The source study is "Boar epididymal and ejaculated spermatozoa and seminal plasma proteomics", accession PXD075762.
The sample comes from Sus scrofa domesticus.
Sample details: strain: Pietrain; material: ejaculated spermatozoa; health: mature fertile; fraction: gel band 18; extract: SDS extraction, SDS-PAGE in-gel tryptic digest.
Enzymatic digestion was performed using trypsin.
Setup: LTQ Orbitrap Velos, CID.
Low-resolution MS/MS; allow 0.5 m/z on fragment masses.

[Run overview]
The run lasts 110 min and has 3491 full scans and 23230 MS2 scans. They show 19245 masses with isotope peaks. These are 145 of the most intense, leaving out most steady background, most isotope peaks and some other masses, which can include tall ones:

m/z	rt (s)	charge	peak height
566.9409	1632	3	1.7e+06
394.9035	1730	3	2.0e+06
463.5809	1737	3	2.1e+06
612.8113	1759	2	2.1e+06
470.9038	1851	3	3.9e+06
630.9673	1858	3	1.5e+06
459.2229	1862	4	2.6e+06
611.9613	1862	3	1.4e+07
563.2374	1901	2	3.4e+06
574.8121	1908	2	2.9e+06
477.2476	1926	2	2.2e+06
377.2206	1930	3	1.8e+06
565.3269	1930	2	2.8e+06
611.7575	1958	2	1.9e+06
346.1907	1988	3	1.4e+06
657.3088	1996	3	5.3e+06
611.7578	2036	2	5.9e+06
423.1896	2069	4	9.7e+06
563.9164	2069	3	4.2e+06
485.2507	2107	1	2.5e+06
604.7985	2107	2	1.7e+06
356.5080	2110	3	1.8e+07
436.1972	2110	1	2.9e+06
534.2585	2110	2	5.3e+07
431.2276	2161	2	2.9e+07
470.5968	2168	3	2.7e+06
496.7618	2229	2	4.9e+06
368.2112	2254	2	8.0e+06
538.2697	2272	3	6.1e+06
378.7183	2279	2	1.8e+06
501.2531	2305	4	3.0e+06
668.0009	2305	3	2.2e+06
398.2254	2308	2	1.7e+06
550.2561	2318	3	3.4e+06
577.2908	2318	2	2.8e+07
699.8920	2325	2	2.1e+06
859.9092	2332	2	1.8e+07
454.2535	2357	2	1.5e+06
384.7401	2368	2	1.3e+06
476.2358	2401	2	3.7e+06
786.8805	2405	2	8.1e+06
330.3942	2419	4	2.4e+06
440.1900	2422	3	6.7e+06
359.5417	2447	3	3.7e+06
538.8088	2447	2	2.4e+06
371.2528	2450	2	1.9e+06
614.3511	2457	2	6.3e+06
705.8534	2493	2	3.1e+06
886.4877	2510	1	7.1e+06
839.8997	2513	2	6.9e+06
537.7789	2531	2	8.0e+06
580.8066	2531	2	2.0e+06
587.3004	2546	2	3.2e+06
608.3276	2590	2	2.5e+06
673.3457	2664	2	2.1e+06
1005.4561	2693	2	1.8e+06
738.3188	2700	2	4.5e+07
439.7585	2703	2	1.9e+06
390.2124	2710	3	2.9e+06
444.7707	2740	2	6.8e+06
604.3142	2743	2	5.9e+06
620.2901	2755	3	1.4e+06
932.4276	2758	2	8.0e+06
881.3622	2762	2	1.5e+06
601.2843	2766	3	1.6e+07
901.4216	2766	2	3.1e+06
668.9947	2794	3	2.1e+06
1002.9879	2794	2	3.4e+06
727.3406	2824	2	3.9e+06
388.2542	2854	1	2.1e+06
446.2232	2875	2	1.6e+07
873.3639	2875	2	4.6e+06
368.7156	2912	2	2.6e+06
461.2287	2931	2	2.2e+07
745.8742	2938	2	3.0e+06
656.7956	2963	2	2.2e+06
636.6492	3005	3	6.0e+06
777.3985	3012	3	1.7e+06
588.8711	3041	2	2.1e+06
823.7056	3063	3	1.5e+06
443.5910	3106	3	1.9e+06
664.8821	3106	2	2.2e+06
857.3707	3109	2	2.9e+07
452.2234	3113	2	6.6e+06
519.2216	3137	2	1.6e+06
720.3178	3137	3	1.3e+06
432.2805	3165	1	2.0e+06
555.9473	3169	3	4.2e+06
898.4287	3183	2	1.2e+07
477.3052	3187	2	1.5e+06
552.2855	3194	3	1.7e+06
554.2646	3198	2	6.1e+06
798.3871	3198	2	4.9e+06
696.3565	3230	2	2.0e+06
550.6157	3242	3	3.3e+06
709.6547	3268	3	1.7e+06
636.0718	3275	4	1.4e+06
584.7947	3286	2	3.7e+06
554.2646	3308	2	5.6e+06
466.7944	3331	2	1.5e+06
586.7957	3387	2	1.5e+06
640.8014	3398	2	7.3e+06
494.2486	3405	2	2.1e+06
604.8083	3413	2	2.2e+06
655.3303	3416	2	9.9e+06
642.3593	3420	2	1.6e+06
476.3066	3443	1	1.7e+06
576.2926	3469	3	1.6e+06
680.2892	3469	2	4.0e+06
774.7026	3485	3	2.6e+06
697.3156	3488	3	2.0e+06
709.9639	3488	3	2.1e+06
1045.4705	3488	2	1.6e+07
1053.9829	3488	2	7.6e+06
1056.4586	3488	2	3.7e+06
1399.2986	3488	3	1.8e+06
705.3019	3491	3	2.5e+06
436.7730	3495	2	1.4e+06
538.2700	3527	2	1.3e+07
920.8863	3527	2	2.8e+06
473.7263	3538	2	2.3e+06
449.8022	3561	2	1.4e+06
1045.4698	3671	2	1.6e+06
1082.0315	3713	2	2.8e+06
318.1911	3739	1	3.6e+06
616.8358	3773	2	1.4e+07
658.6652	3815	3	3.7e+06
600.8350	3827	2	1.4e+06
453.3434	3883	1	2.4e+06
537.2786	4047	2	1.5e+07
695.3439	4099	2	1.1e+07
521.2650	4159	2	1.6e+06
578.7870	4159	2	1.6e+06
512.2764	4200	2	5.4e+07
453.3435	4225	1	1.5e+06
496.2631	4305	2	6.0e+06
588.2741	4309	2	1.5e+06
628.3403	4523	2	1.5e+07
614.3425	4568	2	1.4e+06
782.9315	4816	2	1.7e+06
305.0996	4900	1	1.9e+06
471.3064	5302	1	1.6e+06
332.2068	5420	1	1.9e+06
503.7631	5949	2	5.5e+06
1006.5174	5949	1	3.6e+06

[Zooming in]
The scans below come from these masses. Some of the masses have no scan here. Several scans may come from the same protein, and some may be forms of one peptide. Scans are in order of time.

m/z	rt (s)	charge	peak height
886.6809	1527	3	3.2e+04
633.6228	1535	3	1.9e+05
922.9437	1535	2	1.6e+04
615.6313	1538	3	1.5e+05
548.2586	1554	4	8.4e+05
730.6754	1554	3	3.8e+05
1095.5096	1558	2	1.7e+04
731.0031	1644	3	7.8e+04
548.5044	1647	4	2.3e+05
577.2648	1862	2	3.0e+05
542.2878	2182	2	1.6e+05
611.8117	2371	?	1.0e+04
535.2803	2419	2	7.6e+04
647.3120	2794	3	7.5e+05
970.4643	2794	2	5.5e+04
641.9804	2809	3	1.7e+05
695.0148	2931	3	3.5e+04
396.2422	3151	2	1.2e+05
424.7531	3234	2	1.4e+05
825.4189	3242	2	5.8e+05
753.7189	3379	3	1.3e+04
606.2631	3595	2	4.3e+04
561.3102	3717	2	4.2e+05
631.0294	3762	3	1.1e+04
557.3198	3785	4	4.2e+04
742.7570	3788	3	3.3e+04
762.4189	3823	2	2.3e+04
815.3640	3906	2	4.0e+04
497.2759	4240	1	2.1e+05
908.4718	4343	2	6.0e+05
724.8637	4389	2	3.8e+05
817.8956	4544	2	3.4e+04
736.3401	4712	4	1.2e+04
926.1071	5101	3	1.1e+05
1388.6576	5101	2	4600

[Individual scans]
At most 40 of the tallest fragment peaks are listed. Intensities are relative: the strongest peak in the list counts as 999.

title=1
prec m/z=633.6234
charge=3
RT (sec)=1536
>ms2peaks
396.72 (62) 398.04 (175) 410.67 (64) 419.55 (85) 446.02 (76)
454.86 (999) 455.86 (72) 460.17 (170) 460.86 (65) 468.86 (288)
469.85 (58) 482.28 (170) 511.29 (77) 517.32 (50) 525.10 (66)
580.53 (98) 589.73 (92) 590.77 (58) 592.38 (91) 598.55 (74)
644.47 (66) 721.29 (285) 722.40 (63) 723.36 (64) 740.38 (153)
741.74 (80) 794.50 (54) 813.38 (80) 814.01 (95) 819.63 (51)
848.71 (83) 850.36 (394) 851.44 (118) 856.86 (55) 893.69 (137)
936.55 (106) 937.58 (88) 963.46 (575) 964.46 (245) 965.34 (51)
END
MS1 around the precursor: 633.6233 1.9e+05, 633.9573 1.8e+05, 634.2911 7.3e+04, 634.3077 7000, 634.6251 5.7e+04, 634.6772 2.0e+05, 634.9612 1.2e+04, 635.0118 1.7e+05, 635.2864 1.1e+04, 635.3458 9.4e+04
Assignment: LC[Carbamidomethyl]NTHNPVIEENSEDK
Reliability: almost certain, 99%
Protein: Lymphocyte antigen 6 family member K (LY6K, A0A4X1UTL0)
Peak annotations: y8 = 963.46, y7 = 850.36, b8(2+) = 468.86, y6 = 721.29, y8 iso1 = 964.46, y8(2+) = 482.28, b6 = 740.38, y15(2+) = 893.69, y7 iso1 = 851.44, b8 = 936.55, y10(2+) = 580.53, b10(2+) = 589.73, y5 = 592.38, b7(2+) = 419.55, y14(2+) = 813.38, b6-NH3 = 723.36, b14(2+) = 819.63

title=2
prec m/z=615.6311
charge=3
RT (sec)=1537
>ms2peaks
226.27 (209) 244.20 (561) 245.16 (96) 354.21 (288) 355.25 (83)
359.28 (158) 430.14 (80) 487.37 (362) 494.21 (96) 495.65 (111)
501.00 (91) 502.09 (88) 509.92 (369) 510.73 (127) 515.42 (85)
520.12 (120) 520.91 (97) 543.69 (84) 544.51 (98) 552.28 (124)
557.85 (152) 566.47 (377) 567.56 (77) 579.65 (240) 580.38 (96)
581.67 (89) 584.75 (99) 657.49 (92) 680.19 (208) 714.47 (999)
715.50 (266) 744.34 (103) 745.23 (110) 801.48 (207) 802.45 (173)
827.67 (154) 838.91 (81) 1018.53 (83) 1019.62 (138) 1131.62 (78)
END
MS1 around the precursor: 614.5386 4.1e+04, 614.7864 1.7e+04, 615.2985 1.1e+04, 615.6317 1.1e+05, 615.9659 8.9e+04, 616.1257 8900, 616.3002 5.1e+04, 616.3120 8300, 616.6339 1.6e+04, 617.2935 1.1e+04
Assignment: KISGENDNC[Carbamidomethyl]LVQQDPK
Reliability: almost certain, 99%
Protein: Cystatin domain-containing protein (LOC100516119, A0A5G2QWS2)
Peak annotations: y6 = 714.47, y2 = 244.20, b10(2+) = 566.47, b9(2+) = 509.92, y4 = 487.37, y6 iso1 = 715.50, y2-H2O = 226.27, b12(2+) = 680.19, b14(2+) = 801.48, y3 = 359.28, y7 = 827.67, b7 = 744.34, y8(2+) = 494.21, b9-H2O(2+) = 501.00, b5 = 515.42, b9 = 1018.53, b8(2+) = 430.14, b10 = 1131.62

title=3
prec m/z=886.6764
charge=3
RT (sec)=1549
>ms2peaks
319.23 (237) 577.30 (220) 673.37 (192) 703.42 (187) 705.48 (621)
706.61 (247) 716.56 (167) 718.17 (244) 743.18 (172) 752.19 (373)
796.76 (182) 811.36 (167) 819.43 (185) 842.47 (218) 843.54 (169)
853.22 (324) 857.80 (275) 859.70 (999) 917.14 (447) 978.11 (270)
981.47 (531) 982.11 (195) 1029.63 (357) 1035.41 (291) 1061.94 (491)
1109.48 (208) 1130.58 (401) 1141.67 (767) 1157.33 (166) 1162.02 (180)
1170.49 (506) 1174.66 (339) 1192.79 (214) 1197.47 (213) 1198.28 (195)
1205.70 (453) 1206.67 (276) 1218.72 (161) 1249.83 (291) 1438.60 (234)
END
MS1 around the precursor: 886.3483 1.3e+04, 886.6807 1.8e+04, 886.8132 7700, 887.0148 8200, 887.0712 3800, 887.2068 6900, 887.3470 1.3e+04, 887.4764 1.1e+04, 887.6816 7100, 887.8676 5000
Assignment: C[Carbamidomethyl]SAGC[Carbamidomethyl]C[Carbamidomethyl]EDSQASM[Oxidation]QQ[Deamidated]VHQC[Carbamidomethyl]IER
Reliability: less likely, 35%
Close rivals: C[Carbamidomethyl]SAGC[Carbamidomethyl]C[Carbamidomethyl]EDSQASM[Oxidation]Q[Deamidated]QVHQC[Carbamidomethyl]IER, less likely, 30%; C[Carbamidomethyl]SAGC[Carbamidomethyl]C[Carbamidomethyl]EDSQASM[Oxidation]QQVHQ[Deamidated]C[Carbamidomethyl]IER, less likely, 20%; C[Carbamidomethyl]SAGC[Carbamidomethyl]C[Carbamidomethyl]EDSQ[Deamidated]ASM[Oxidation]QQVHQC[Carbamidomethyl]IER, less likely, 10%
Protein: Protein FAM136A (A0A8D1UHR6)
Peak annotations (first sequence): b15(2+) = 859.70, y5 = 705.48, y19(2+) = 1170.49, y17(2+) = 1061.94, y15(2+) = 917.14, y12(2+) = 752.19, y21(2+) = 1249.83, y5 iso1 = 706.61, b3 = 319.23, y4 = 577.30, y6 = 842.47, y16(2+) = 982.11, y10(2+) = 673.37

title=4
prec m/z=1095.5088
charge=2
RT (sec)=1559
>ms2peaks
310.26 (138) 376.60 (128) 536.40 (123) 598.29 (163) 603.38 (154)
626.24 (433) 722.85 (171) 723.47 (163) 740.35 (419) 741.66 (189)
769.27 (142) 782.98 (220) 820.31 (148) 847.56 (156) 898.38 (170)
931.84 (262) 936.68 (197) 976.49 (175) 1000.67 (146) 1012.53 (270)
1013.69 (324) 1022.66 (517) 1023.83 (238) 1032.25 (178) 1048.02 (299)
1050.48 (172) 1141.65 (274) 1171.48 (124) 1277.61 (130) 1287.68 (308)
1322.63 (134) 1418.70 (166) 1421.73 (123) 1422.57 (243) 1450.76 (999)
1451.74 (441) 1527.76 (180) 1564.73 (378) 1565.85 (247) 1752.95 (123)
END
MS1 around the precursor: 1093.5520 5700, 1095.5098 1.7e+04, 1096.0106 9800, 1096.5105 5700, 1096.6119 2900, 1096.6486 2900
Compared with scan 1, the neutral mass is about 291.15 Da heavier. Recurring here: scan 1's b6 and b8. Moved by the same mass: that scan's y6 to 1012.53 (y8 here), y7 to 1141.65 (y9 here).
Assignment: LC[Carbamidomethyl]NTHNPVIEENSEDKYK
Reliability: almost certain, 99%
Protein: Lymphocyte antigen 6 family member K (LY6K, A0A4X1UTL0)
Peak annotations: y12 = 1450.76, b17(2+) = 1022.66, y12 iso1 = 1451.74, b5 = 626.24, b6 = 740.35, y13 = 1564.73, b17-H2O(2+) = 1013.69, y9 = 1141.65, y8 = 1012.53, y13 iso1 = 1565.85, y13(2+) = 782.98, b8 = 936.68, a5 = 598.29, b6-NH3 = 723.47, b7-NH3 = 820.31, y6 = 769.27, y2 = 310.26, b12 = 1421.73, b15 = 1752.95, y4-NH3 = 536.40

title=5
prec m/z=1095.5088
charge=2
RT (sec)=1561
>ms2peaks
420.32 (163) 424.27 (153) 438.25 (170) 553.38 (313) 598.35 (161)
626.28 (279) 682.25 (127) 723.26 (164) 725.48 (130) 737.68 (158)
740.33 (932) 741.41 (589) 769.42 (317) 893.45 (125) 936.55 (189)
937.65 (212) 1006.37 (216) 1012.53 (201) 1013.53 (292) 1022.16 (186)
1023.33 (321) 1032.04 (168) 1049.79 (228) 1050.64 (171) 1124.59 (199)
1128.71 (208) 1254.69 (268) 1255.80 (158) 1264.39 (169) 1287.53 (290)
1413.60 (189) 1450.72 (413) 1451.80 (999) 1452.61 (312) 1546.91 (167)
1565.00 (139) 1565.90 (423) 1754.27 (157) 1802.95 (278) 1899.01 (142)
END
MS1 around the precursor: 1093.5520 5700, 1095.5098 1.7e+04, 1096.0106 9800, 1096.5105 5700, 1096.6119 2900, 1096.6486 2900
Same precursor as scan 4 and at about the same time. Shared peaks include that scan's b5, b6, b8, y6, y8, y12 and y13.
Assignment: LC[Carbamidomethyl]NTHNPVIEENSEDKYK
Reliability: almost certain, 99%
Protein: Lymphocyte antigen 6 family member K (LY6K, A0A4X1UTL0)
Peak annotations: b6 = 740.33, y12 = 1450.72, y6 = 769.42, y4 = 553.38, b5 = 626.28, y15 = 1802.95, y10 = 1254.69, y8 = 1012.53, y9-NH3 = 1124.59, b8 = 936.55, y3 = 438.25, b6-NH3 = 723.26, y3-H2O = 420.32, a5 = 598.35, y10 iso1 = 1255.80, y16-H2O = 1899.01, y13 = 1565.00, y5 = 682.25

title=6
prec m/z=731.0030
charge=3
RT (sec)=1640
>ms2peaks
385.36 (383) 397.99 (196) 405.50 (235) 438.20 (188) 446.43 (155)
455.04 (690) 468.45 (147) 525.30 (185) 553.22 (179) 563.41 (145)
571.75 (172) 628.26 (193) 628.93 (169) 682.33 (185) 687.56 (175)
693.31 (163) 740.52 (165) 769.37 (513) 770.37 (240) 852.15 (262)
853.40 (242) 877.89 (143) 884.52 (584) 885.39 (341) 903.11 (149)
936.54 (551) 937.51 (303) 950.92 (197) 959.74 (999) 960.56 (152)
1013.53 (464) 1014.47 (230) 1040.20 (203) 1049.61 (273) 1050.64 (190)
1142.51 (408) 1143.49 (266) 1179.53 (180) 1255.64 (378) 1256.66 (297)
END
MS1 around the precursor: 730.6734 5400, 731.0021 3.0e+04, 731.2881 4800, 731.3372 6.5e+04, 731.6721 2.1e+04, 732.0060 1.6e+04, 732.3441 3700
Compared with scan 4, the neutral mass is about 0.98 Da heavier. Recurring here: that scan's b6, b8 and y6.
Assignment: LC[Carbamidomethyl]NTHNPVIEEN[Deamidated]SEDKYK
Reliability: almost certain, 98%
Protein: Lymphocyte antigen 6 family member K (LY6K, A0A4X1UTL0)
Peak annotations: y16(2+) = 959.74, y7 = 884.52, b8 = 936.54, y6 = 769.37, y8 = 1013.53, y9 = 1142.51, y6(2+) = 385.36, y10 = 1255.64, y7 iso1 = 885.39, b8 iso1 = 937.51, y10 iso1 = 1256.66, b9 = 1049.61, y9 iso1 = 1143.49, y14(2+) = 852.15, y6 iso1 = 770.37, y8 iso1 = 1014.47, y10(2+) or b16(3+) = 628.26, b9 iso1 = 1050.64, y3 = 438.20, b9(2+) = 525.30, y5 = 682.33, y9(2+) = 571.75, b6 = 740.52

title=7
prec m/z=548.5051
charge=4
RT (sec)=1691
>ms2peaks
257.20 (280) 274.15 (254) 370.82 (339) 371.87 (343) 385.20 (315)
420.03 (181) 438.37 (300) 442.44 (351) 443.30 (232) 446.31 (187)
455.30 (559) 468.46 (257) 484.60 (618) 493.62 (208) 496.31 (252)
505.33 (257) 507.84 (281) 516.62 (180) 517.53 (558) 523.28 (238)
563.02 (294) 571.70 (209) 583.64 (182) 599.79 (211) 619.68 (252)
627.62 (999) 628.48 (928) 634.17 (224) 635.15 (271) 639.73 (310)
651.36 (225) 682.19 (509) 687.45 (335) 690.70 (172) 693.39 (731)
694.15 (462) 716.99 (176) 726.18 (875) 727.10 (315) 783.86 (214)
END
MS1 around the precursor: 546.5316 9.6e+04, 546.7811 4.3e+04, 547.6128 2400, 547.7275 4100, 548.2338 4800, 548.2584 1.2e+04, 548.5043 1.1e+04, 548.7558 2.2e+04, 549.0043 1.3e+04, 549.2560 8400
The same neutral mass as scan 6, at another charge. The peaks in common include that scan's y3, y5 and y9(2+).
Assignment: LC[Carbamidomethyl]NTHNPVIEEN[Deamidated]SEDKYK
Reliability: highly likely, 85%
Close rivals: LC[Carbamidomethyl]NTHN[Deamidated]PVIEENSEDKYK, less likely, 5%
Protein: Lymphocyte antigen 6 family member K (LY6K, A0A4X1UTL0)
Peak annotations (first sequence): y12(2+) = 726.18, y17(3+) = 693.39, y12(3+) = 484.60, y5 = 682.19, b6(2+) = 370.82, y3 = 438.37, b2 = 274.15, y13(2+) = 783.86, y9(2+) = 571.70

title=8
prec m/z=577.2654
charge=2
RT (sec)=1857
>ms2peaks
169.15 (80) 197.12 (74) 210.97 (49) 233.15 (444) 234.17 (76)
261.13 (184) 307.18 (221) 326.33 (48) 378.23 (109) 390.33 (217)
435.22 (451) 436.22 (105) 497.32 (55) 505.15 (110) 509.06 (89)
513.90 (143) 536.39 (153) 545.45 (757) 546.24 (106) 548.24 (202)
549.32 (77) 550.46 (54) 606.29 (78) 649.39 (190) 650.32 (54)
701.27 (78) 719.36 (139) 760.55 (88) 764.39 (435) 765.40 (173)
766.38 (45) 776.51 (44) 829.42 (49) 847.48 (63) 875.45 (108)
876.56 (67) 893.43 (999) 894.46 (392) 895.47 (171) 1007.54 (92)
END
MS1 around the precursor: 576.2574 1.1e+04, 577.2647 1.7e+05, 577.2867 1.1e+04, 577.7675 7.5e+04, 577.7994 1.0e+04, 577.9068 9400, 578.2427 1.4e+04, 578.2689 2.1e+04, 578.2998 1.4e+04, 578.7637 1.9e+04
Assignment: M[Oxidation]IEDTLGAC[Carbamidomethyl]K
Reliability: almost certain, 99%
Protein: Beta-defensin 109-like (A0A4X1TPH8)
Peak annotations: y8 = 893.43, y4 = 435.22, a2 = 233.15, y7 = 764.39, y8 iso1 = 894.46, y2 = 307.18, b3 = 390.33, y5 = 548.24, y6 = 649.39, b2 = 261.13, y7 iso1 = 765.40, b6 = 719.36, b4 = 505.15, y3 = 378.23, y8-H2O = 875.45, y4 iso1 = 436.22, b9 = 1007.54, b5 = 606.29, b6-H2O = 701.27, y5 iso1 = 549.32, y8-H2O iso1 = 876.56, b8 = 847.48, y6 iso1 = 650.32, b8-H2O = 829.42, b7 = 776.51

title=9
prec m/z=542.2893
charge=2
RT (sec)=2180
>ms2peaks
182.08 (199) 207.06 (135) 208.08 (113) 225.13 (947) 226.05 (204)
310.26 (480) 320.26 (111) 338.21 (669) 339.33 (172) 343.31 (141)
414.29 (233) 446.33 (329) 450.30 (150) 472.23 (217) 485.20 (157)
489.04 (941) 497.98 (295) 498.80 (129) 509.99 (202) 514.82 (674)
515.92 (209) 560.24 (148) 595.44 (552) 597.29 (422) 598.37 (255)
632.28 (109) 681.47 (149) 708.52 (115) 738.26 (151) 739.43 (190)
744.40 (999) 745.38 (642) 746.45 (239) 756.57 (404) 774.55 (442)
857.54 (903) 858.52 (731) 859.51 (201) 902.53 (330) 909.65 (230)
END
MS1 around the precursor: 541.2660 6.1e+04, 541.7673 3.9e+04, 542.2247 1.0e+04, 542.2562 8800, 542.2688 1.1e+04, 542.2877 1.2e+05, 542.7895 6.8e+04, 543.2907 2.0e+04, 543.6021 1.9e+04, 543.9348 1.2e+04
Assignment: SSSNIATIKY
Reliability: almost certain, 99%
Protein: Carbohydrate-binding protein AWN (P26776)
Peak annotations: y5 = 595.44, y2 = 310.26, b8 = 774.55, b9 = 902.53, y8 = 909.65, b5-NH3 = 472.23, y1 = 182.08, b6 = 560.24, y6 = 708.52

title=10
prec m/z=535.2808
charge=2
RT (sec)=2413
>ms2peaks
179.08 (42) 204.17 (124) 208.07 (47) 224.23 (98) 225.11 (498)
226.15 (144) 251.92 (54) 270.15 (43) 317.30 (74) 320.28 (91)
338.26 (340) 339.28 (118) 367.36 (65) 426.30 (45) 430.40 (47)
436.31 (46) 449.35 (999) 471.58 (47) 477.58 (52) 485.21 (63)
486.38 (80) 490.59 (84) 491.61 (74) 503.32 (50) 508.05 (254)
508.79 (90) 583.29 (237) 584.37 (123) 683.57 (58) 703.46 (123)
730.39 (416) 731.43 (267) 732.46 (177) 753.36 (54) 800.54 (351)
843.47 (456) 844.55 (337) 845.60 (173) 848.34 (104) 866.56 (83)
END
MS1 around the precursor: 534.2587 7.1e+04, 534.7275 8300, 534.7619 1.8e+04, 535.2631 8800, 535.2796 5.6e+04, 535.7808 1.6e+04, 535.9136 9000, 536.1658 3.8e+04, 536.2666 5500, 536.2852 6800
Assignment: DGPPGSEIIGK
Reliability: almost certain, 99%
Protein: Carbohydrate-binding protein AWN (P26776)
Peak annotations: y9(2+) = 449.35, y8 = 800.54, y2 = 204.17, y7 = 703.46, b9-H2O = 848.34, b9 = 866.56, y3 = 317.30, b4 = 367.36, b8 = 753.36, y4 = 430.40, b3 = 270.15

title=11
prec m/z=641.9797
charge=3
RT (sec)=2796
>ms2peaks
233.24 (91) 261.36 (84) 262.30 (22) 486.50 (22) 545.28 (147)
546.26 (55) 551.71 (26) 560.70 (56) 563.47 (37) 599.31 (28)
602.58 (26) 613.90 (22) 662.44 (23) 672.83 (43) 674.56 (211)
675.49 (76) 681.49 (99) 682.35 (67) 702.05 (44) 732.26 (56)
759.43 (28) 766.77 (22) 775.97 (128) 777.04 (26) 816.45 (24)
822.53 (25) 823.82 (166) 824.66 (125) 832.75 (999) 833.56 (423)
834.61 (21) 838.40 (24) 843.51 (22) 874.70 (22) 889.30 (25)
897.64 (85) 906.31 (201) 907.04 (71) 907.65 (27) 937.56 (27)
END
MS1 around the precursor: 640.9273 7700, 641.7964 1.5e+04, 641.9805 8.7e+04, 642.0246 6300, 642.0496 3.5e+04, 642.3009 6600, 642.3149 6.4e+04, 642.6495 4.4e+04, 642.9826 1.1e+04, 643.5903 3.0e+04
Assignment: IFNSDGPQKDC[Carbamidomethyl]VW[Oxidation]TIK
Reliability: more likely than not, 70%
Protein: Carbohydrate-binding protein AWN (P26776), if the peptide is right
Peak annotations: y14(2+) = 832.75, y11(2+) = 674.56, y15(2+) = 906.31, y4-H2O = 545.28, b12(2+) = 681.49, a2 = 233.24, b2 = 261.36, y12(2+) = 732.26, y4-H2O iso1 = 546.26, y4 = 563.47, y7 = 937.56, y6 = 822.53, y5 = 662.44

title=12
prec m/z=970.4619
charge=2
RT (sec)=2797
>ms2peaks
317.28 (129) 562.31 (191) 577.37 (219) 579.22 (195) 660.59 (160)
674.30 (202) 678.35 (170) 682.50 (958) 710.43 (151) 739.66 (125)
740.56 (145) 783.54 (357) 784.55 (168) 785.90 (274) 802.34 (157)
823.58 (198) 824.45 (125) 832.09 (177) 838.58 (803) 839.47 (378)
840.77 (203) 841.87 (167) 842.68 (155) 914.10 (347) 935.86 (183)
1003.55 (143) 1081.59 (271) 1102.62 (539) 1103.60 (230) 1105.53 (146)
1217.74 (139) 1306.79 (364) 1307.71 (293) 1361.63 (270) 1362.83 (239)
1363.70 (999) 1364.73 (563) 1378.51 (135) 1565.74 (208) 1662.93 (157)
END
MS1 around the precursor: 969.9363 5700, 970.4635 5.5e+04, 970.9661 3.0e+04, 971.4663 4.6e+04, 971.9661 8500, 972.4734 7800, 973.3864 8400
Assignment: IFNSDGPQKDC[Carbamidomethyl]VW[Dioxidation]TIK
Reliability: highly likely, 85%
Protein: Carbohydrate-binding protein AWN (P26776)
Peak annotations: y11 = 1363.70, y11(2+) = 682.50, y6 = 838.58, y11 iso1 = 1364.73, b10 = 1102.62, y6 iso1 = 839.47, y10 = 1306.79, y13(2+) = 783.54, y15(2+) = 914.10, y10 iso1 = 1307.71, y8 = 1081.59, b12 = 1361.63, b10 iso1 = 1103.60, b5 = 577.37, y13 = 1565.74, y14(2+) or b14(2+) = 840.77, y4 = 579.22, y4-NH3 = 562.31, y5 = 678.35, b14-H2O or y14-NH3 = 1662.93

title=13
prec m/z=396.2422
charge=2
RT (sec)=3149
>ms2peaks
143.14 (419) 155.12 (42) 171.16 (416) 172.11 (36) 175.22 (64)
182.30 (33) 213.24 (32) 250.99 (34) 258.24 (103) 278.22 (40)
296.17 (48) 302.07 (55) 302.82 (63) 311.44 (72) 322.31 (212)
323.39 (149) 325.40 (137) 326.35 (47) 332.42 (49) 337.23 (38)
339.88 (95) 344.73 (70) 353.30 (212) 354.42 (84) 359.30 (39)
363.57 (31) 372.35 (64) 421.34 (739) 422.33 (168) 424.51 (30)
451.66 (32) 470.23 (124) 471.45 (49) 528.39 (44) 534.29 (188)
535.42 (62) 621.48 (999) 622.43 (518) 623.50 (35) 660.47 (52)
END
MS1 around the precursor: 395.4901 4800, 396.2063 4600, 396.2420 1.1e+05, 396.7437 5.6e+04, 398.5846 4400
Assignment: GISLVFR
Reliability: almost certain, 98%
Protein: Carbohydrate-binding protein AWN (P26776)
Peak annotations: y5 = 621.48, y3 = 421.34, y5 iso1 = 622.43, a2 = 143.14, b2 = 171.16, y2 = 322.31, b4-H2O = 353.30, y4 = 534.29, y3 iso1 = 422.33, b5 = 470.23, b3 = 258.24, y1 = 175.22, y4 iso1 = 535.42

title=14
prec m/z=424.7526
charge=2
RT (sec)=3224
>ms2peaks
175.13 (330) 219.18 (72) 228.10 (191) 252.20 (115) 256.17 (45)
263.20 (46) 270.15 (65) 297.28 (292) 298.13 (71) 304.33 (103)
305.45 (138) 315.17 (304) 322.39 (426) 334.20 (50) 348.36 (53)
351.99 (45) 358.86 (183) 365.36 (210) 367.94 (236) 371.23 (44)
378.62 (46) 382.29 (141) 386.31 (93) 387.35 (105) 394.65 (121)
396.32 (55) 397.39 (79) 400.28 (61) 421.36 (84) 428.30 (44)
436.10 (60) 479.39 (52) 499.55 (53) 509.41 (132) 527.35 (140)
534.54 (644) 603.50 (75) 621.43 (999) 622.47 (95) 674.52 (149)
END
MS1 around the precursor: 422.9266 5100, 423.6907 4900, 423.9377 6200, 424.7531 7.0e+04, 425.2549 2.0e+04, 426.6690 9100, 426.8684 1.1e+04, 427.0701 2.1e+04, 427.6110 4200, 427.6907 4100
Compared with scan 13, this peptide measures about 57.02 Da heavier. The peaks in common include scan 13's y1, y2, y3, y4 and y5. Shifted by that mass: that scan's b2 to 228.10 (b3 here), b3 to 315.17 (b4 here), b5 to 527.35 (b6 here).
Assignment: GGISLVFR
Reliability: almost certain, 99%
Protein: Carbohydrate-binding protein AWN (P26776)
Peak annotations: y5 = 621.43, y4 = 534.54, y2 = 322.39, y1 = 175.13, b4 = 315.17, b4-H2O = 297.28, y6(2+) = 367.94, b3 = 228.10, b7 = 674.52, b6 = 527.35, b6-H2O = 509.41, y2-H2O = 304.33, y5 iso1 = 622.47, y3 = 421.36, y5-H2O = 603.50, a5 = 400.28, y7(2+) = 396.32, b5 = 428.30

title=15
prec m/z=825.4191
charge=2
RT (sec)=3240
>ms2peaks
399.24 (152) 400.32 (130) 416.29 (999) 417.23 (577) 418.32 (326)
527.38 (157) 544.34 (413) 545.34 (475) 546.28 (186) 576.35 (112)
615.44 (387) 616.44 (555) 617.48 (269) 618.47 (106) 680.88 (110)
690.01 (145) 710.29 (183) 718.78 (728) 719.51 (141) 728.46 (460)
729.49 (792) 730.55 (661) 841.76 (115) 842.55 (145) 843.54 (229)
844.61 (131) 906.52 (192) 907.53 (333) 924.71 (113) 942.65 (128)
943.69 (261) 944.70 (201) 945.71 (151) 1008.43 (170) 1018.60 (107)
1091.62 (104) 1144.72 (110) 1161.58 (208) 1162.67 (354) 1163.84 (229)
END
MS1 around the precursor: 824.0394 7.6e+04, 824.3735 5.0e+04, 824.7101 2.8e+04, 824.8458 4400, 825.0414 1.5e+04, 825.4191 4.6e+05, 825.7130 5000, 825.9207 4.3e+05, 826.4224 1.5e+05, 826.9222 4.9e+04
Assignment: no confident match

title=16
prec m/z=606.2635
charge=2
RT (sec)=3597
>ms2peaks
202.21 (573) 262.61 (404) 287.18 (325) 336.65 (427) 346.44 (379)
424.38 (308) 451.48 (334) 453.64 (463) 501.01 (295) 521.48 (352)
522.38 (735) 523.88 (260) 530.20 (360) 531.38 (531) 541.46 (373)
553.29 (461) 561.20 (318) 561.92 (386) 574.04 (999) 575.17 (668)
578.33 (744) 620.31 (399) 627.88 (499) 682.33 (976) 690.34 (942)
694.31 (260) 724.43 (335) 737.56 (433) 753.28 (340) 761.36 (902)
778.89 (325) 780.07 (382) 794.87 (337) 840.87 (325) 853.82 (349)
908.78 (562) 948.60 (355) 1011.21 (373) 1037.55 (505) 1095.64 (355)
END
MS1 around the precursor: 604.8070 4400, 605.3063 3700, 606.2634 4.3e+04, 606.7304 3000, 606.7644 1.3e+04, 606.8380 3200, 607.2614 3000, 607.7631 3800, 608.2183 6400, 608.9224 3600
Assignment: QC[Carbamidomethyl]VAAC[Carbamidomethyl]AFEGV
Reliability: almost certain, 99%
Protein: Lymphocyte antigen 6 family member K (LY6K, A0A4X1UTL0)
Peak annotations: y6 = 682.33, b6 = 690.34, b7 = 761.36, y5 = 522.38, b9 = 1037.55, b5 = 530.20, y7 = 753.28, y4 = 451.48

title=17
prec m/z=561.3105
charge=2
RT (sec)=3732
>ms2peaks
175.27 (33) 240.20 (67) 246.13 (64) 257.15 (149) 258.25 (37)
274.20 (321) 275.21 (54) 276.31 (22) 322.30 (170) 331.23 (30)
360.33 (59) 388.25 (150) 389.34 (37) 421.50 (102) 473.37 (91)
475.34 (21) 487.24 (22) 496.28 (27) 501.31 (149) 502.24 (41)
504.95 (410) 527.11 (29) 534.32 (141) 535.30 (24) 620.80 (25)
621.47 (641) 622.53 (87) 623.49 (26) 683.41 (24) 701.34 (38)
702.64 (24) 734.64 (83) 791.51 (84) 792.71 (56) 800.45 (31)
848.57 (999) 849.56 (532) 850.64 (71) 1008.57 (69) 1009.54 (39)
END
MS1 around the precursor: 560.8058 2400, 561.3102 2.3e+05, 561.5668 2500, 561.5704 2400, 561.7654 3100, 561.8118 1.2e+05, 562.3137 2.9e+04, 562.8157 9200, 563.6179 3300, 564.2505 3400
Relative to scan 14, the neutral mass is about 273.12 Da heavier. Shared peaks include that scan's y1, y2, y3, y4 and y5. Shifted by that mass, divided by the ion's charge: that scan's b3 to 501.31 (b5 here), b5 to 701.34 (b7 here), b6 to 800.45 (b8 here), y6(2+) to 504.95 (y9(2+) here).
Assignment: IC[Carbamidomethyl]GGISLVFR
Reliability: almost certain, 99%
Protein: Carbohydrate-binding protein AWN (P26776)
Peak annotations: y8 = 848.57, y5 = 621.47, y8 iso1 = 849.56, y9(2+) = 504.95, b2 = 274.20, y2 = 322.30, b4 = 388.25, b5 = 501.31, b2-NH3 = 257.15, y4 = 534.32, y3 = 421.50, a5 = 473.37, y5 iso1 = 622.53, y7 = 791.51, y6 = 734.64, y9 = 1008.57, a2 = 246.13, a4 = 360.33, b5 iso1 = 502.24, y9 iso1 = 1009.54, b7 = 701.34, b4 iso1 = 389.34, y1 = 175.27, b8 = 800.45, b3 = 331.23, y4 iso1 = 535.30, b7-H2O = 683.41

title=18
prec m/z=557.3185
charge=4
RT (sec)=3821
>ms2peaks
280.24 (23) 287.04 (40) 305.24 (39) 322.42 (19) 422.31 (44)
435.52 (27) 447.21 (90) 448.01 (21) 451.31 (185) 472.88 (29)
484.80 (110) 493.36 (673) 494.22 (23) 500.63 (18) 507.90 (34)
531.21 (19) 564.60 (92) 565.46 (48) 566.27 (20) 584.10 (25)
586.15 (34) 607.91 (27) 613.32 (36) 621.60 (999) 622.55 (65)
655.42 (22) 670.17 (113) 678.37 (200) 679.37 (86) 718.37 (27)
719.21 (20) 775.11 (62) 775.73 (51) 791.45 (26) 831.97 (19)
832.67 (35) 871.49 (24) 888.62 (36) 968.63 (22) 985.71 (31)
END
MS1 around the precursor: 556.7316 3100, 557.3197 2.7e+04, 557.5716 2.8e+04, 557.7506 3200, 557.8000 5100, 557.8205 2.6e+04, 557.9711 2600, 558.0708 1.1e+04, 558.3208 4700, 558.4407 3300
Assignment: VKPHFHVVLAIPPLNLSC[Carbamidomethyl]GK
Reliability: highly likely, 90%
Protein: Carbohydrate-binding protein AWN (P26776)
Peak annotations: b11(2+) = 621.60, y9(2+) = 493.36, y6 = 678.37, y4 = 451.31, b12(2+) = 670.17, y5 = 564.60, b12(3+) = 447.21, y6 iso1 = 679.37, b14(2+) = 775.11, y8 = 888.62, y9 = 985.71, b8(2+) = 472.88, y7 = 791.45, y9-NH3 = 968.63

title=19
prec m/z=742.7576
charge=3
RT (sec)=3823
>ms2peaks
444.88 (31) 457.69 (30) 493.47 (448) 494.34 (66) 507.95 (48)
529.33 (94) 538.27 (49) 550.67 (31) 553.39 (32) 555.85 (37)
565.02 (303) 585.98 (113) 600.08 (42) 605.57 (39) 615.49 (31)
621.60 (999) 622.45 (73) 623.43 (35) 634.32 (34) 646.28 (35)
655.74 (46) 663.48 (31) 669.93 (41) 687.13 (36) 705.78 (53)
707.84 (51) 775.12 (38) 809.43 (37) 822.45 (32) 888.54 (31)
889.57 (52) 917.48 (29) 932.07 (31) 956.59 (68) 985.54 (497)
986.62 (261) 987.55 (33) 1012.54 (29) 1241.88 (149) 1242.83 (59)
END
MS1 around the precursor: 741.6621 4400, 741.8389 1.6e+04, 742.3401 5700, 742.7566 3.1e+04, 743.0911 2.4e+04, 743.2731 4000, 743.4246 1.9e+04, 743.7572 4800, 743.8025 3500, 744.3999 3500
The same neutral mass as scan 18, in a different charge state and at about the same time. Recurring here: scan 18's b11(2+), b12(2+), b14(2+), y9 and y9(2+).
Assignment: VKPHFHVVLAIPPLNLSC[Carbamidomethyl]GK
Reliability: highly likely, 90%
Protein: Carbohydrate-binding protein AWN (P26776)
Peak annotations: b11(2+) = 621.60, y9 = 985.54, y9(2+) = 493.47, b10(2+) = 565.02, y9 iso1 = 986.62, b11 = 1241.88, b9(2+) = 529.33, b11 iso1 = 1242.83, b12(2+) = 669.93, b14(2+) = 775.12, y15(2+) = 809.43, y8(2+) = 444.88, b17(2+) = 932.07

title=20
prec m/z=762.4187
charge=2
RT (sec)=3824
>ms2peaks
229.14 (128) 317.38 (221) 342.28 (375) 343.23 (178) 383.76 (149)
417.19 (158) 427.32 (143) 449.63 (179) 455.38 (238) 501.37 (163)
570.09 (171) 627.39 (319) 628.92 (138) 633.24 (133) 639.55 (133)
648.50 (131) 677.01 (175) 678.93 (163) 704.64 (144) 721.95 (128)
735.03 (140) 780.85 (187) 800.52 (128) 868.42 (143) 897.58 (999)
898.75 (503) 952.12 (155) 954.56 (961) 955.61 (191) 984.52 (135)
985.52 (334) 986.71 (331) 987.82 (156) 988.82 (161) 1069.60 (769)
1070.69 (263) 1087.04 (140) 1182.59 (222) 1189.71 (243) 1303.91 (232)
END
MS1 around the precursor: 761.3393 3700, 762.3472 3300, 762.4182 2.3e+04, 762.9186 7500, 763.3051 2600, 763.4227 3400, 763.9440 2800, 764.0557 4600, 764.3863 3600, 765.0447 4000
Against scan 10, this peptide measures about 454.28 Da heavier. Recurring here: that scan's y3, y8 and y9(2+).
Assignment: VELLDGPPGSEIIGK
Reliability: almost certain, 99%
Protein: Carbohydrate-binding protein AWN (P26776)
Peak annotations: y9 = 897.58, y10 = 954.56, y11 = 1069.60, y9 iso1 = 898.75, b3 = 342.28, b6 = 627.39, y11 iso1 = 1070.69, b12-H2O = 1189.71, b4 = 455.38, y12 = 1182.59, y3 = 317.38, y10 iso1 = 955.61, y9(2+) = 449.63, a4 = 427.32, y13-H2O(2+) = 639.55, y13(2+) = 648.50, b2 = 229.14, y8 = 800.52

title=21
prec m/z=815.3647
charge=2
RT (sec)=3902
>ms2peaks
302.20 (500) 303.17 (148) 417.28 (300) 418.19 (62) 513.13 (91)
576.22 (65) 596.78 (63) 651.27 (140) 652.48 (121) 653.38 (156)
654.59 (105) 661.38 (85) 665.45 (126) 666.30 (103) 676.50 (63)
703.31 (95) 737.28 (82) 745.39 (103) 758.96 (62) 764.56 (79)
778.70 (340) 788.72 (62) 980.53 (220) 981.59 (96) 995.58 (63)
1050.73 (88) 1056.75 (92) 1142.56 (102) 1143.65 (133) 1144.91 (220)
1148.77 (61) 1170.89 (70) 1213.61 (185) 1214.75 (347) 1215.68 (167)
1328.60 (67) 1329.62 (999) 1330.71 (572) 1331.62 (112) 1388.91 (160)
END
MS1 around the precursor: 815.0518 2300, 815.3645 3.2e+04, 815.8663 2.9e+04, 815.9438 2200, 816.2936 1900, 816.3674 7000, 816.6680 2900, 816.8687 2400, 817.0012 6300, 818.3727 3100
Assignment: ASPFHIYYYADPEG
Reliability: highly likely, 85%
Protein: Carbohydrate-binding protein AWN (P26776)
Peak annotations: y3 = 302.20, y4 = 417.28, b10 = 1213.61, b6 = 653.38, y6 = 651.27, b9 = 1142.56, b11 = 1328.60, y4 iso1 = 418.19

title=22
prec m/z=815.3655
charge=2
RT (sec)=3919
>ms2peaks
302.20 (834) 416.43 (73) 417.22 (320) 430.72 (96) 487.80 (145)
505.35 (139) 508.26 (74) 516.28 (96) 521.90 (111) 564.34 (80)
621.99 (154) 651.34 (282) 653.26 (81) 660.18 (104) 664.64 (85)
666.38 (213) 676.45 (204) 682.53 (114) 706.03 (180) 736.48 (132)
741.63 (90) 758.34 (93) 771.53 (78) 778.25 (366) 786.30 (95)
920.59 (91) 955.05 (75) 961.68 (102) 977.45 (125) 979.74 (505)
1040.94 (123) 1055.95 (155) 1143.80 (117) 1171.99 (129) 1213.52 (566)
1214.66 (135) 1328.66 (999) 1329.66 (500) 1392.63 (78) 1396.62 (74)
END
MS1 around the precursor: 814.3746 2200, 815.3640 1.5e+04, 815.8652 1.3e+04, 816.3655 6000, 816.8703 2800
Same precursor as scan 21 and at about the same time. Recurring here: scan 21's b6, b10, b11, y3, y4 and y6.
Assignment: ASPFHIYYYADPEG
Reliability: almost certain, 99%
Protein: Carbohydrate-binding protein AWN (P26776)
Peak annotations: b11 = 1328.66, y3 = 302.20, b10 = 1213.52, b11 iso1 = 1329.66, b13(2+) = 778.25, y4 = 417.22, y6 = 651.34, b10 iso1 = 1214.66, y12(2+) = 736.48, y8 = 977.45, b6 = 653.26

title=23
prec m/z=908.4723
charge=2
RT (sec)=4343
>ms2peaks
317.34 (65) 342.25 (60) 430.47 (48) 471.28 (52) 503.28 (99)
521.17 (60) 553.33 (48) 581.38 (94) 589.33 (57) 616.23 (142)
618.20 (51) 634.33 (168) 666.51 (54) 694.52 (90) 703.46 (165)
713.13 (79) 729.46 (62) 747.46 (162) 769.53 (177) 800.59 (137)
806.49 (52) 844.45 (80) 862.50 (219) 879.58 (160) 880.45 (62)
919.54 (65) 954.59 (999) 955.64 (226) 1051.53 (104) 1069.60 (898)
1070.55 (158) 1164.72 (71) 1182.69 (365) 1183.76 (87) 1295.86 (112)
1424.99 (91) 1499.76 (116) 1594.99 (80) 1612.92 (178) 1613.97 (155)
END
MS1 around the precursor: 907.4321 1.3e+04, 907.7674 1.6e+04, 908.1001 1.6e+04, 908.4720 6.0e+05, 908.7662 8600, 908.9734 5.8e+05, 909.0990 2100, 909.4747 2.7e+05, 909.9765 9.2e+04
Against scan 20, the neutral mass is about 292.11 Da heavier. The peaks in common include that scan's y3, y8, y10, y11 and y12. Shifted by that mass: scan 20's b2 to 521.17 (b4 here), b3 to 634.33 (b5 here), b4 to 747.46 (b6 here), b6 to 919.54 (b8 here).
Assignment: EYVELLDGPPGSEIIGK
Reliability: almost certain, 99%
Protein: Carbohydrate-binding protein AWN (P26776)
Peak annotations: y10 = 954.59, y11 = 1069.60, y12 = 1182.69, y10 iso1 = 955.64, b7 = 862.50, b15 = 1612.92, b5 = 634.33, y7 = 703.46, b6 = 747.46, y9-H2O = 879.58, y11 iso1 = 1070.55, b15 iso1 = 1613.97, b5-H2O = 616.23, y8 = 800.59, b14 = 1499.76, y13 = 1295.86, y11-H2O = 1051.53, b4-H2O = 503.28, y14 = 1424.99, y12 iso1 = 1183.76, b7-H2O = 844.45, b15-H2O = 1594.99, y14(2+) = 713.13, y12-H2O = 1164.72, y3 = 317.34, b8 = 919.54, b6-H2O = 729.46, b4 = 521.17, y4 = 430.47

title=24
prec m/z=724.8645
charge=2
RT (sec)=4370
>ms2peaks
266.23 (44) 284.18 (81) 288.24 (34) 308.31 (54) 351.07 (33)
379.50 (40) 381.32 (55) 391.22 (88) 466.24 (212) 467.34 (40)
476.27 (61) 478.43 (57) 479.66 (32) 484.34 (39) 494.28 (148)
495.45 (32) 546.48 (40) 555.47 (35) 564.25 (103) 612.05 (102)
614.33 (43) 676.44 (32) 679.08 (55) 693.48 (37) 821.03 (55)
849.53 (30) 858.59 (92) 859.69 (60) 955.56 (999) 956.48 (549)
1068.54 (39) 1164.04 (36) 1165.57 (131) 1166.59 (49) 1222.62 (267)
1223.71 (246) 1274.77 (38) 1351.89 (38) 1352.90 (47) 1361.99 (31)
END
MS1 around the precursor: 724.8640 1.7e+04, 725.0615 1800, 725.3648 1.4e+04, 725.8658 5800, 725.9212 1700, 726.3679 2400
Assignment: PEGPLPFPYFER
Reliability: almost certain, 99%
Protein: a variant or close relative of Carbohydrate-binding protein AWN (P26776)
Peak annotations: y7 = 955.56, y7 iso1 = 956.48, y10 = 1222.62, y10 iso1 = 1223.71, a5 = 466.24, b5 = 494.28, y9 = 1165.57, y10(2+) = 612.05, y6 = 858.59, b3 = 284.18, b5-H2O = 476.27, y6 iso1 = 859.69, y7(2+) = 478.43, b4 = 381.32, y9 iso1 = 1166.59, b3-H2O = 266.23, y4 = 614.33, y8 = 1068.54, b11 = 1274.77, y5-H2O = 693.48, y11(2+) = 676.44, b5 iso1 = 495.45

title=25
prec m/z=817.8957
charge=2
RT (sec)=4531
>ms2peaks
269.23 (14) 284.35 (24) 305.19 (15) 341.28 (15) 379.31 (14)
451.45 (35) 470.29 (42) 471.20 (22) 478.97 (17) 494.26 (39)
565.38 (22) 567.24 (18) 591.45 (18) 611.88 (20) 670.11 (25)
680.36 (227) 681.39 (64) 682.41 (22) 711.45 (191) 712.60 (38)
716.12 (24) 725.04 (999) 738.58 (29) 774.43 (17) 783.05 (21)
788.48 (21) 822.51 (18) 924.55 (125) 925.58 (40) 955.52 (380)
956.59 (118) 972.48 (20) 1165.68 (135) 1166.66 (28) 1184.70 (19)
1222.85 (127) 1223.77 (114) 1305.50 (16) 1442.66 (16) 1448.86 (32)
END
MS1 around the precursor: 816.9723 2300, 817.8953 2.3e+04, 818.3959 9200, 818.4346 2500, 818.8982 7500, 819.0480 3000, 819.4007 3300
Against scan 24, this peptide measures about 186.06 Da heavier. Recurring here: scan 24's y7, y9 and y10. Shifted by that mass: scan 24's b3 to 470.29 (b5 here), b5 to 680.36 (b7 here).
Assignment: ADPEGPLPFPYFER
Reliability: almost certain, 99%
Protein: a variant or close relative of Carbohydrate-binding protein AWN (P26776)
Peak annotations: y12(2+) = 725.04, y7 = 955.52, b7 = 680.36, y5 = 711.45, y9 = 1165.68, y10 = 1222.85, b9 = 924.55, y7 iso1 = 956.59, y10 iso1 = 1223.77, b7 iso1 = 681.39, b5 = 470.29, b9 iso1 = 925.58, y5 iso1 = 712.60, y3 = 451.45, y12 = 1448.86, b3 = 284.35, y12-H2O(2+) = 716.12, b11 = 1184.70

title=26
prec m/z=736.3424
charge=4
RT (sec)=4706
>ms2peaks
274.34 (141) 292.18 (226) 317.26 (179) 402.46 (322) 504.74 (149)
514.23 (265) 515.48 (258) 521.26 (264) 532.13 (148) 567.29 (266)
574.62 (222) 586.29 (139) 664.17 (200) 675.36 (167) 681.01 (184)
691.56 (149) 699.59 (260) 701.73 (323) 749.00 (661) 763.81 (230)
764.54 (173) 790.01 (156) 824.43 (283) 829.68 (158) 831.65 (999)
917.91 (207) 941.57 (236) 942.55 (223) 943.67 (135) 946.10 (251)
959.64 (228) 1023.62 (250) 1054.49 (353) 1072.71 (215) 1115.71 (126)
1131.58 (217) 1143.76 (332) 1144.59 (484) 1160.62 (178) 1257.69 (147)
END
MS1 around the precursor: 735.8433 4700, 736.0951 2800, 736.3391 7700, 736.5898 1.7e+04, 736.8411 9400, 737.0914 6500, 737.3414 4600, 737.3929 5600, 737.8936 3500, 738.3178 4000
Assignment: no confident match

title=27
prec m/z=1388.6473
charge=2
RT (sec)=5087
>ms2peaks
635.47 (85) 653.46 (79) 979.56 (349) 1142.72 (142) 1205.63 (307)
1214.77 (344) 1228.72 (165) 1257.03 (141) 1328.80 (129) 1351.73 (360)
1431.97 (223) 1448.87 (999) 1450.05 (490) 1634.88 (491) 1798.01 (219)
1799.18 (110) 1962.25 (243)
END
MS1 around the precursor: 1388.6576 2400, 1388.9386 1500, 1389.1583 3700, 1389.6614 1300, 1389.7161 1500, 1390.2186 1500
Compared with scan 22, this peptide measures about 1146.56 Da heavier. The peaks in common include scan 22's b6 and b11. Moved by the same mass: that scan's y3 to 1448.87 (y12 here), y6 to 1798.01 (y15 here).
Assignment: ASPFHIYYYADPEGPLPFPYFER
Reliability: about even, 60%
Protein: a variant or close relative of Carbohydrate-binding protein AWN (P26776), if the peptide is right
Peak annotations: y12 = 1448.87, y14 = 1634.88, y12 iso1 = 1450.05, y11 = 1351.73, b8 = 979.56, y10-NH3 = 1205.63, y15 = 1798.01, b9 = 1142.72, b11 = 1328.80, y15 iso1 = 1799.18, b6-H2O = 635.47, b6 = 653.46

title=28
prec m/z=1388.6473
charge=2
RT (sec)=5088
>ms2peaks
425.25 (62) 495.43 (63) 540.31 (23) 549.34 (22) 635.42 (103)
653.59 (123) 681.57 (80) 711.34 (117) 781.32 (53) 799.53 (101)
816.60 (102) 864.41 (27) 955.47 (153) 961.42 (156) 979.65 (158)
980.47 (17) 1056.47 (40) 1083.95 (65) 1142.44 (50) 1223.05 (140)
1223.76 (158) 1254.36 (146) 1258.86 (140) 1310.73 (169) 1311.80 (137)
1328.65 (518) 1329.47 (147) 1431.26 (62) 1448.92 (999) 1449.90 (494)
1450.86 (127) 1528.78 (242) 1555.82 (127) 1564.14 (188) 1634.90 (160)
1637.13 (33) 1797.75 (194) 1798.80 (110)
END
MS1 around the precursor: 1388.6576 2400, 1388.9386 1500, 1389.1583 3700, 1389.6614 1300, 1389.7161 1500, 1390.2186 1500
Against scan 25, this peptide measures about 1141.50 Da heavier. The peaks in common include that scan's y5, y7, y10 and y12.
Assignment: ASPFHIYYYADPEGPLPFPYFER
Reliability: highly likely, 90%
Protein: a variant or close relative of Carbohydrate-binding protein AWN (P26776)
Peak annotations: y12 = 1448.92, b11 = 1328.65, y12 iso1 = 1449.90, y15 = 1797.75, y13 = 1564.14, b11-H2O = 1310.73, y14 = 1634.90, b8 = 979.65, b8-H2O = 961.42, y7 = 955.47, b11 iso1 = 1329.47, y10 = 1223.05, b11-H2O iso1 = 1311.80, b6 = 653.59, y5 = 711.34, y15 iso1 = 1798.80, b6-H2O = 635.42, b7 = 816.60, b7-NH3 = 799.53, b5 = 540.31, b8 iso1 = 980.47

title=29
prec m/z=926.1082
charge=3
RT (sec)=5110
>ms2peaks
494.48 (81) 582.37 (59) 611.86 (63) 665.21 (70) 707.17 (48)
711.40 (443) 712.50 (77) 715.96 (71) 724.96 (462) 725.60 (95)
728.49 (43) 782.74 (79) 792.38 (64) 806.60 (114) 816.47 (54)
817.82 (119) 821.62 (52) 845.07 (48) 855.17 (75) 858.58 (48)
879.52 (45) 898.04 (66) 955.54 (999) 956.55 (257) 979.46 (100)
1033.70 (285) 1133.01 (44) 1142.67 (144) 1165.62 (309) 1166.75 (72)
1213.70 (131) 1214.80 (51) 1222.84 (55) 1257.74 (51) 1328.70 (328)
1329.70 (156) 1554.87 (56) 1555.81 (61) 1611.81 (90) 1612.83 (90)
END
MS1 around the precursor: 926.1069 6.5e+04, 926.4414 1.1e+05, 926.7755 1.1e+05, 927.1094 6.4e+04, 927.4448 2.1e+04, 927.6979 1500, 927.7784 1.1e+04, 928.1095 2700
The same neutral mass as scan 28, in a different charge state and at about the same time. Shared peaks include scan 28's b7, b8, b11, y5, y7 and y10.
Assignment: ASPFHIYYYADPEGPLPFPYFER
Reliability: almost certain, 99%
Protein: a variant or close relative of Carbohydrate-binding protein AWN (P26776)
Peak annotations: y7 = 955.54, y12(2+) = 724.96, y5 = 711.40, b11 = 1328.70, y9 = 1165.62, b18(2+) = 1033.70, y7 iso1 = 956.55, b11 iso1 = 1329.70, b9 = 1142.67, b10 = 1213.70, y14(2+) = 817.82, b14(2+) = 806.60, b8 = 979.46, b14 = 1611.81, b14 iso1 = 1612.83, y13(2+) = 782.74, y5 iso1 = 712.50, b15(2+) = 855.17, y9 iso1 = 1166.75, y12-H2O(2+) = 715.96, y19(3+) = 792.38, y10(2+) = 611.86, b13 iso1 = 1555.81, b13 = 1554.87, y10 = 1222.84, b7 = 816.47, b10 iso1 = 1214.80, y6 = 858.58

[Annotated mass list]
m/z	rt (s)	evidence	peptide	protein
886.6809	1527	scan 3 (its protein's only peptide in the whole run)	C[Carbamidomethyl]SAGC[Carbamidomethyl]C[Carbamidomethyl]EDSQASM[Oxidation]QQ[Deamidated]VHQC[Carbamidomethyl]IER (site uncertain)	Protein FAM136A (A0A8D1UHR6) (rests on one peptide)
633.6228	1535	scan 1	LC[Carbamidomethyl]NTHNPVIEENSEDK	LY6K
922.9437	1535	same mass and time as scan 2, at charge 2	KISGENDNC[Carbamidomethyl]LVQQDPK	Cystatin domain-containing protein (A0A5G2QWS2)
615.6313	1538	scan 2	KISGENDNC[Carbamidomethyl]LVQQDPK	Cystatin domain-containing protein (A0A5G2QWS2)
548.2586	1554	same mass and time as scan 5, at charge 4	LC[Carbamidomethyl]NTHNPVIEENSEDKYK	LY6K
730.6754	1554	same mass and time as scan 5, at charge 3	LC[Carbamidomethyl]NTHNPVIEENSEDKYK	LY6K
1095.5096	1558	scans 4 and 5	LC[Carbamidomethyl]NTHNPVIEENSEDKYK	LY6K
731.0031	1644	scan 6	LC[Carbamidomethyl]NTHNPVIEEN[Deamidated]SEDKYK	LY6K
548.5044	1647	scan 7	LC[Carbamidomethyl]NTHNPVIEEN[Deamidated]SEDKYK (site uncertain)	LY6K
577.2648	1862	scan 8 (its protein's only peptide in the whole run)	M[Oxidation]IEDTLGAC[Carbamidomethyl]K	Beta-defensin 109-like (A0A4X1TPH8) (rests on one peptide)
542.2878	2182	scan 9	SSSNIATIKY	Carbohydrate-binding protein AWN (P26776)
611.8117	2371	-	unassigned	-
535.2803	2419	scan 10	DGPPGSEIIGK	Carbohydrate-binding protein AWN (P26776)
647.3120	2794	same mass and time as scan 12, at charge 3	IFNSDGPQKDC[Carbamidomethyl]VW[Dioxidation]TIK	Carbohydrate-binding protein AWN (P26776)
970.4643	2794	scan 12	IFNSDGPQKDC[Carbamidomethyl]VW[Dioxidation]TIK	Carbohydrate-binding protein AWN (P26776)
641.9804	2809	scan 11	IFNSDGPQKDC[Carbamidomethyl]VW[Oxidation]TIK (uncertain)	Carbohydrate-binding protein AWN (P26776), if the peptide is right
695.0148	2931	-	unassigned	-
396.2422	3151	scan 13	GISLVFR	Carbohydrate-binding protein AWN (P26776)
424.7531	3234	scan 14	GGISLVFR	Carbohydrate-binding protein AWN (P26776)
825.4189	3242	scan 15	unassigned	-
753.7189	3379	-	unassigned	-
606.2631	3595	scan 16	QC[Carbamidomethyl]VAAC[Carbamidomethyl]AFEGV	LY6K
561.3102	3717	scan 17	IC[Carbamidomethyl]GGISLVFR	Carbohydrate-binding protein AWN (P26776)
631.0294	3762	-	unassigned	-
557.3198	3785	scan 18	VKPHFHVVLAIPPLNLSC[Carbamidomethyl]GK	Carbohydrate-binding protein AWN (P26776)
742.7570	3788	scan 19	VKPHFHVVLAIPPLNLSC[Carbamidomethyl]GK	Carbohydrate-binding protein AWN (P26776)
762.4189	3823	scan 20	VELLDGPPGSEIIGK	Carbohydrate-binding protein AWN (P26776)
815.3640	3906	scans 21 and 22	ASPFHIYYYADPEG	Carbohydrate-binding protein AWN (P26776)
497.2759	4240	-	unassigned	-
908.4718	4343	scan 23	EYVELLDGPPGSEIIGK	Carbohydrate-binding protein AWN (P26776)
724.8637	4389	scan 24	PEGPLPFPYFER	a variant or close relative of Carbohydrate-binding protein AWN (P26776)
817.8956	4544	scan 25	ADPEGPLPFPYFER	a variant or close relative of Carbohydrate-binding protein AWN (P26776)
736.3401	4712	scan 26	unassigned	-
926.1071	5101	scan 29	ASPFHIYYYADPEGPLPFPYFER	a variant or close relative of Carbohydrate-binding protein AWN (P26776)
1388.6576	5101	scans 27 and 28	ASPFHIYYYADPEGPLPFPYFER	a variant or close relative of Carbohydrate-binding protein AWN (P26776)

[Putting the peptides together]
- Scans 1, 4, 5, 6, 7 and 16: 3 peptides of Lymphocyte antigen 6 family member K (LY6K, A0A4X1UTL0). These scans cover residues 73-83 and 109-126 of its 157 residues.
- Scans 9, 10, 12, 13, 14, 17, 18, 19, 20, 21, 22, 23, 24, 25, 28 and 29: 13 peptides of Carbohydrate-binding protein AWN (P26776) or of its close relatives. Scans 11 and 27 may belong here too.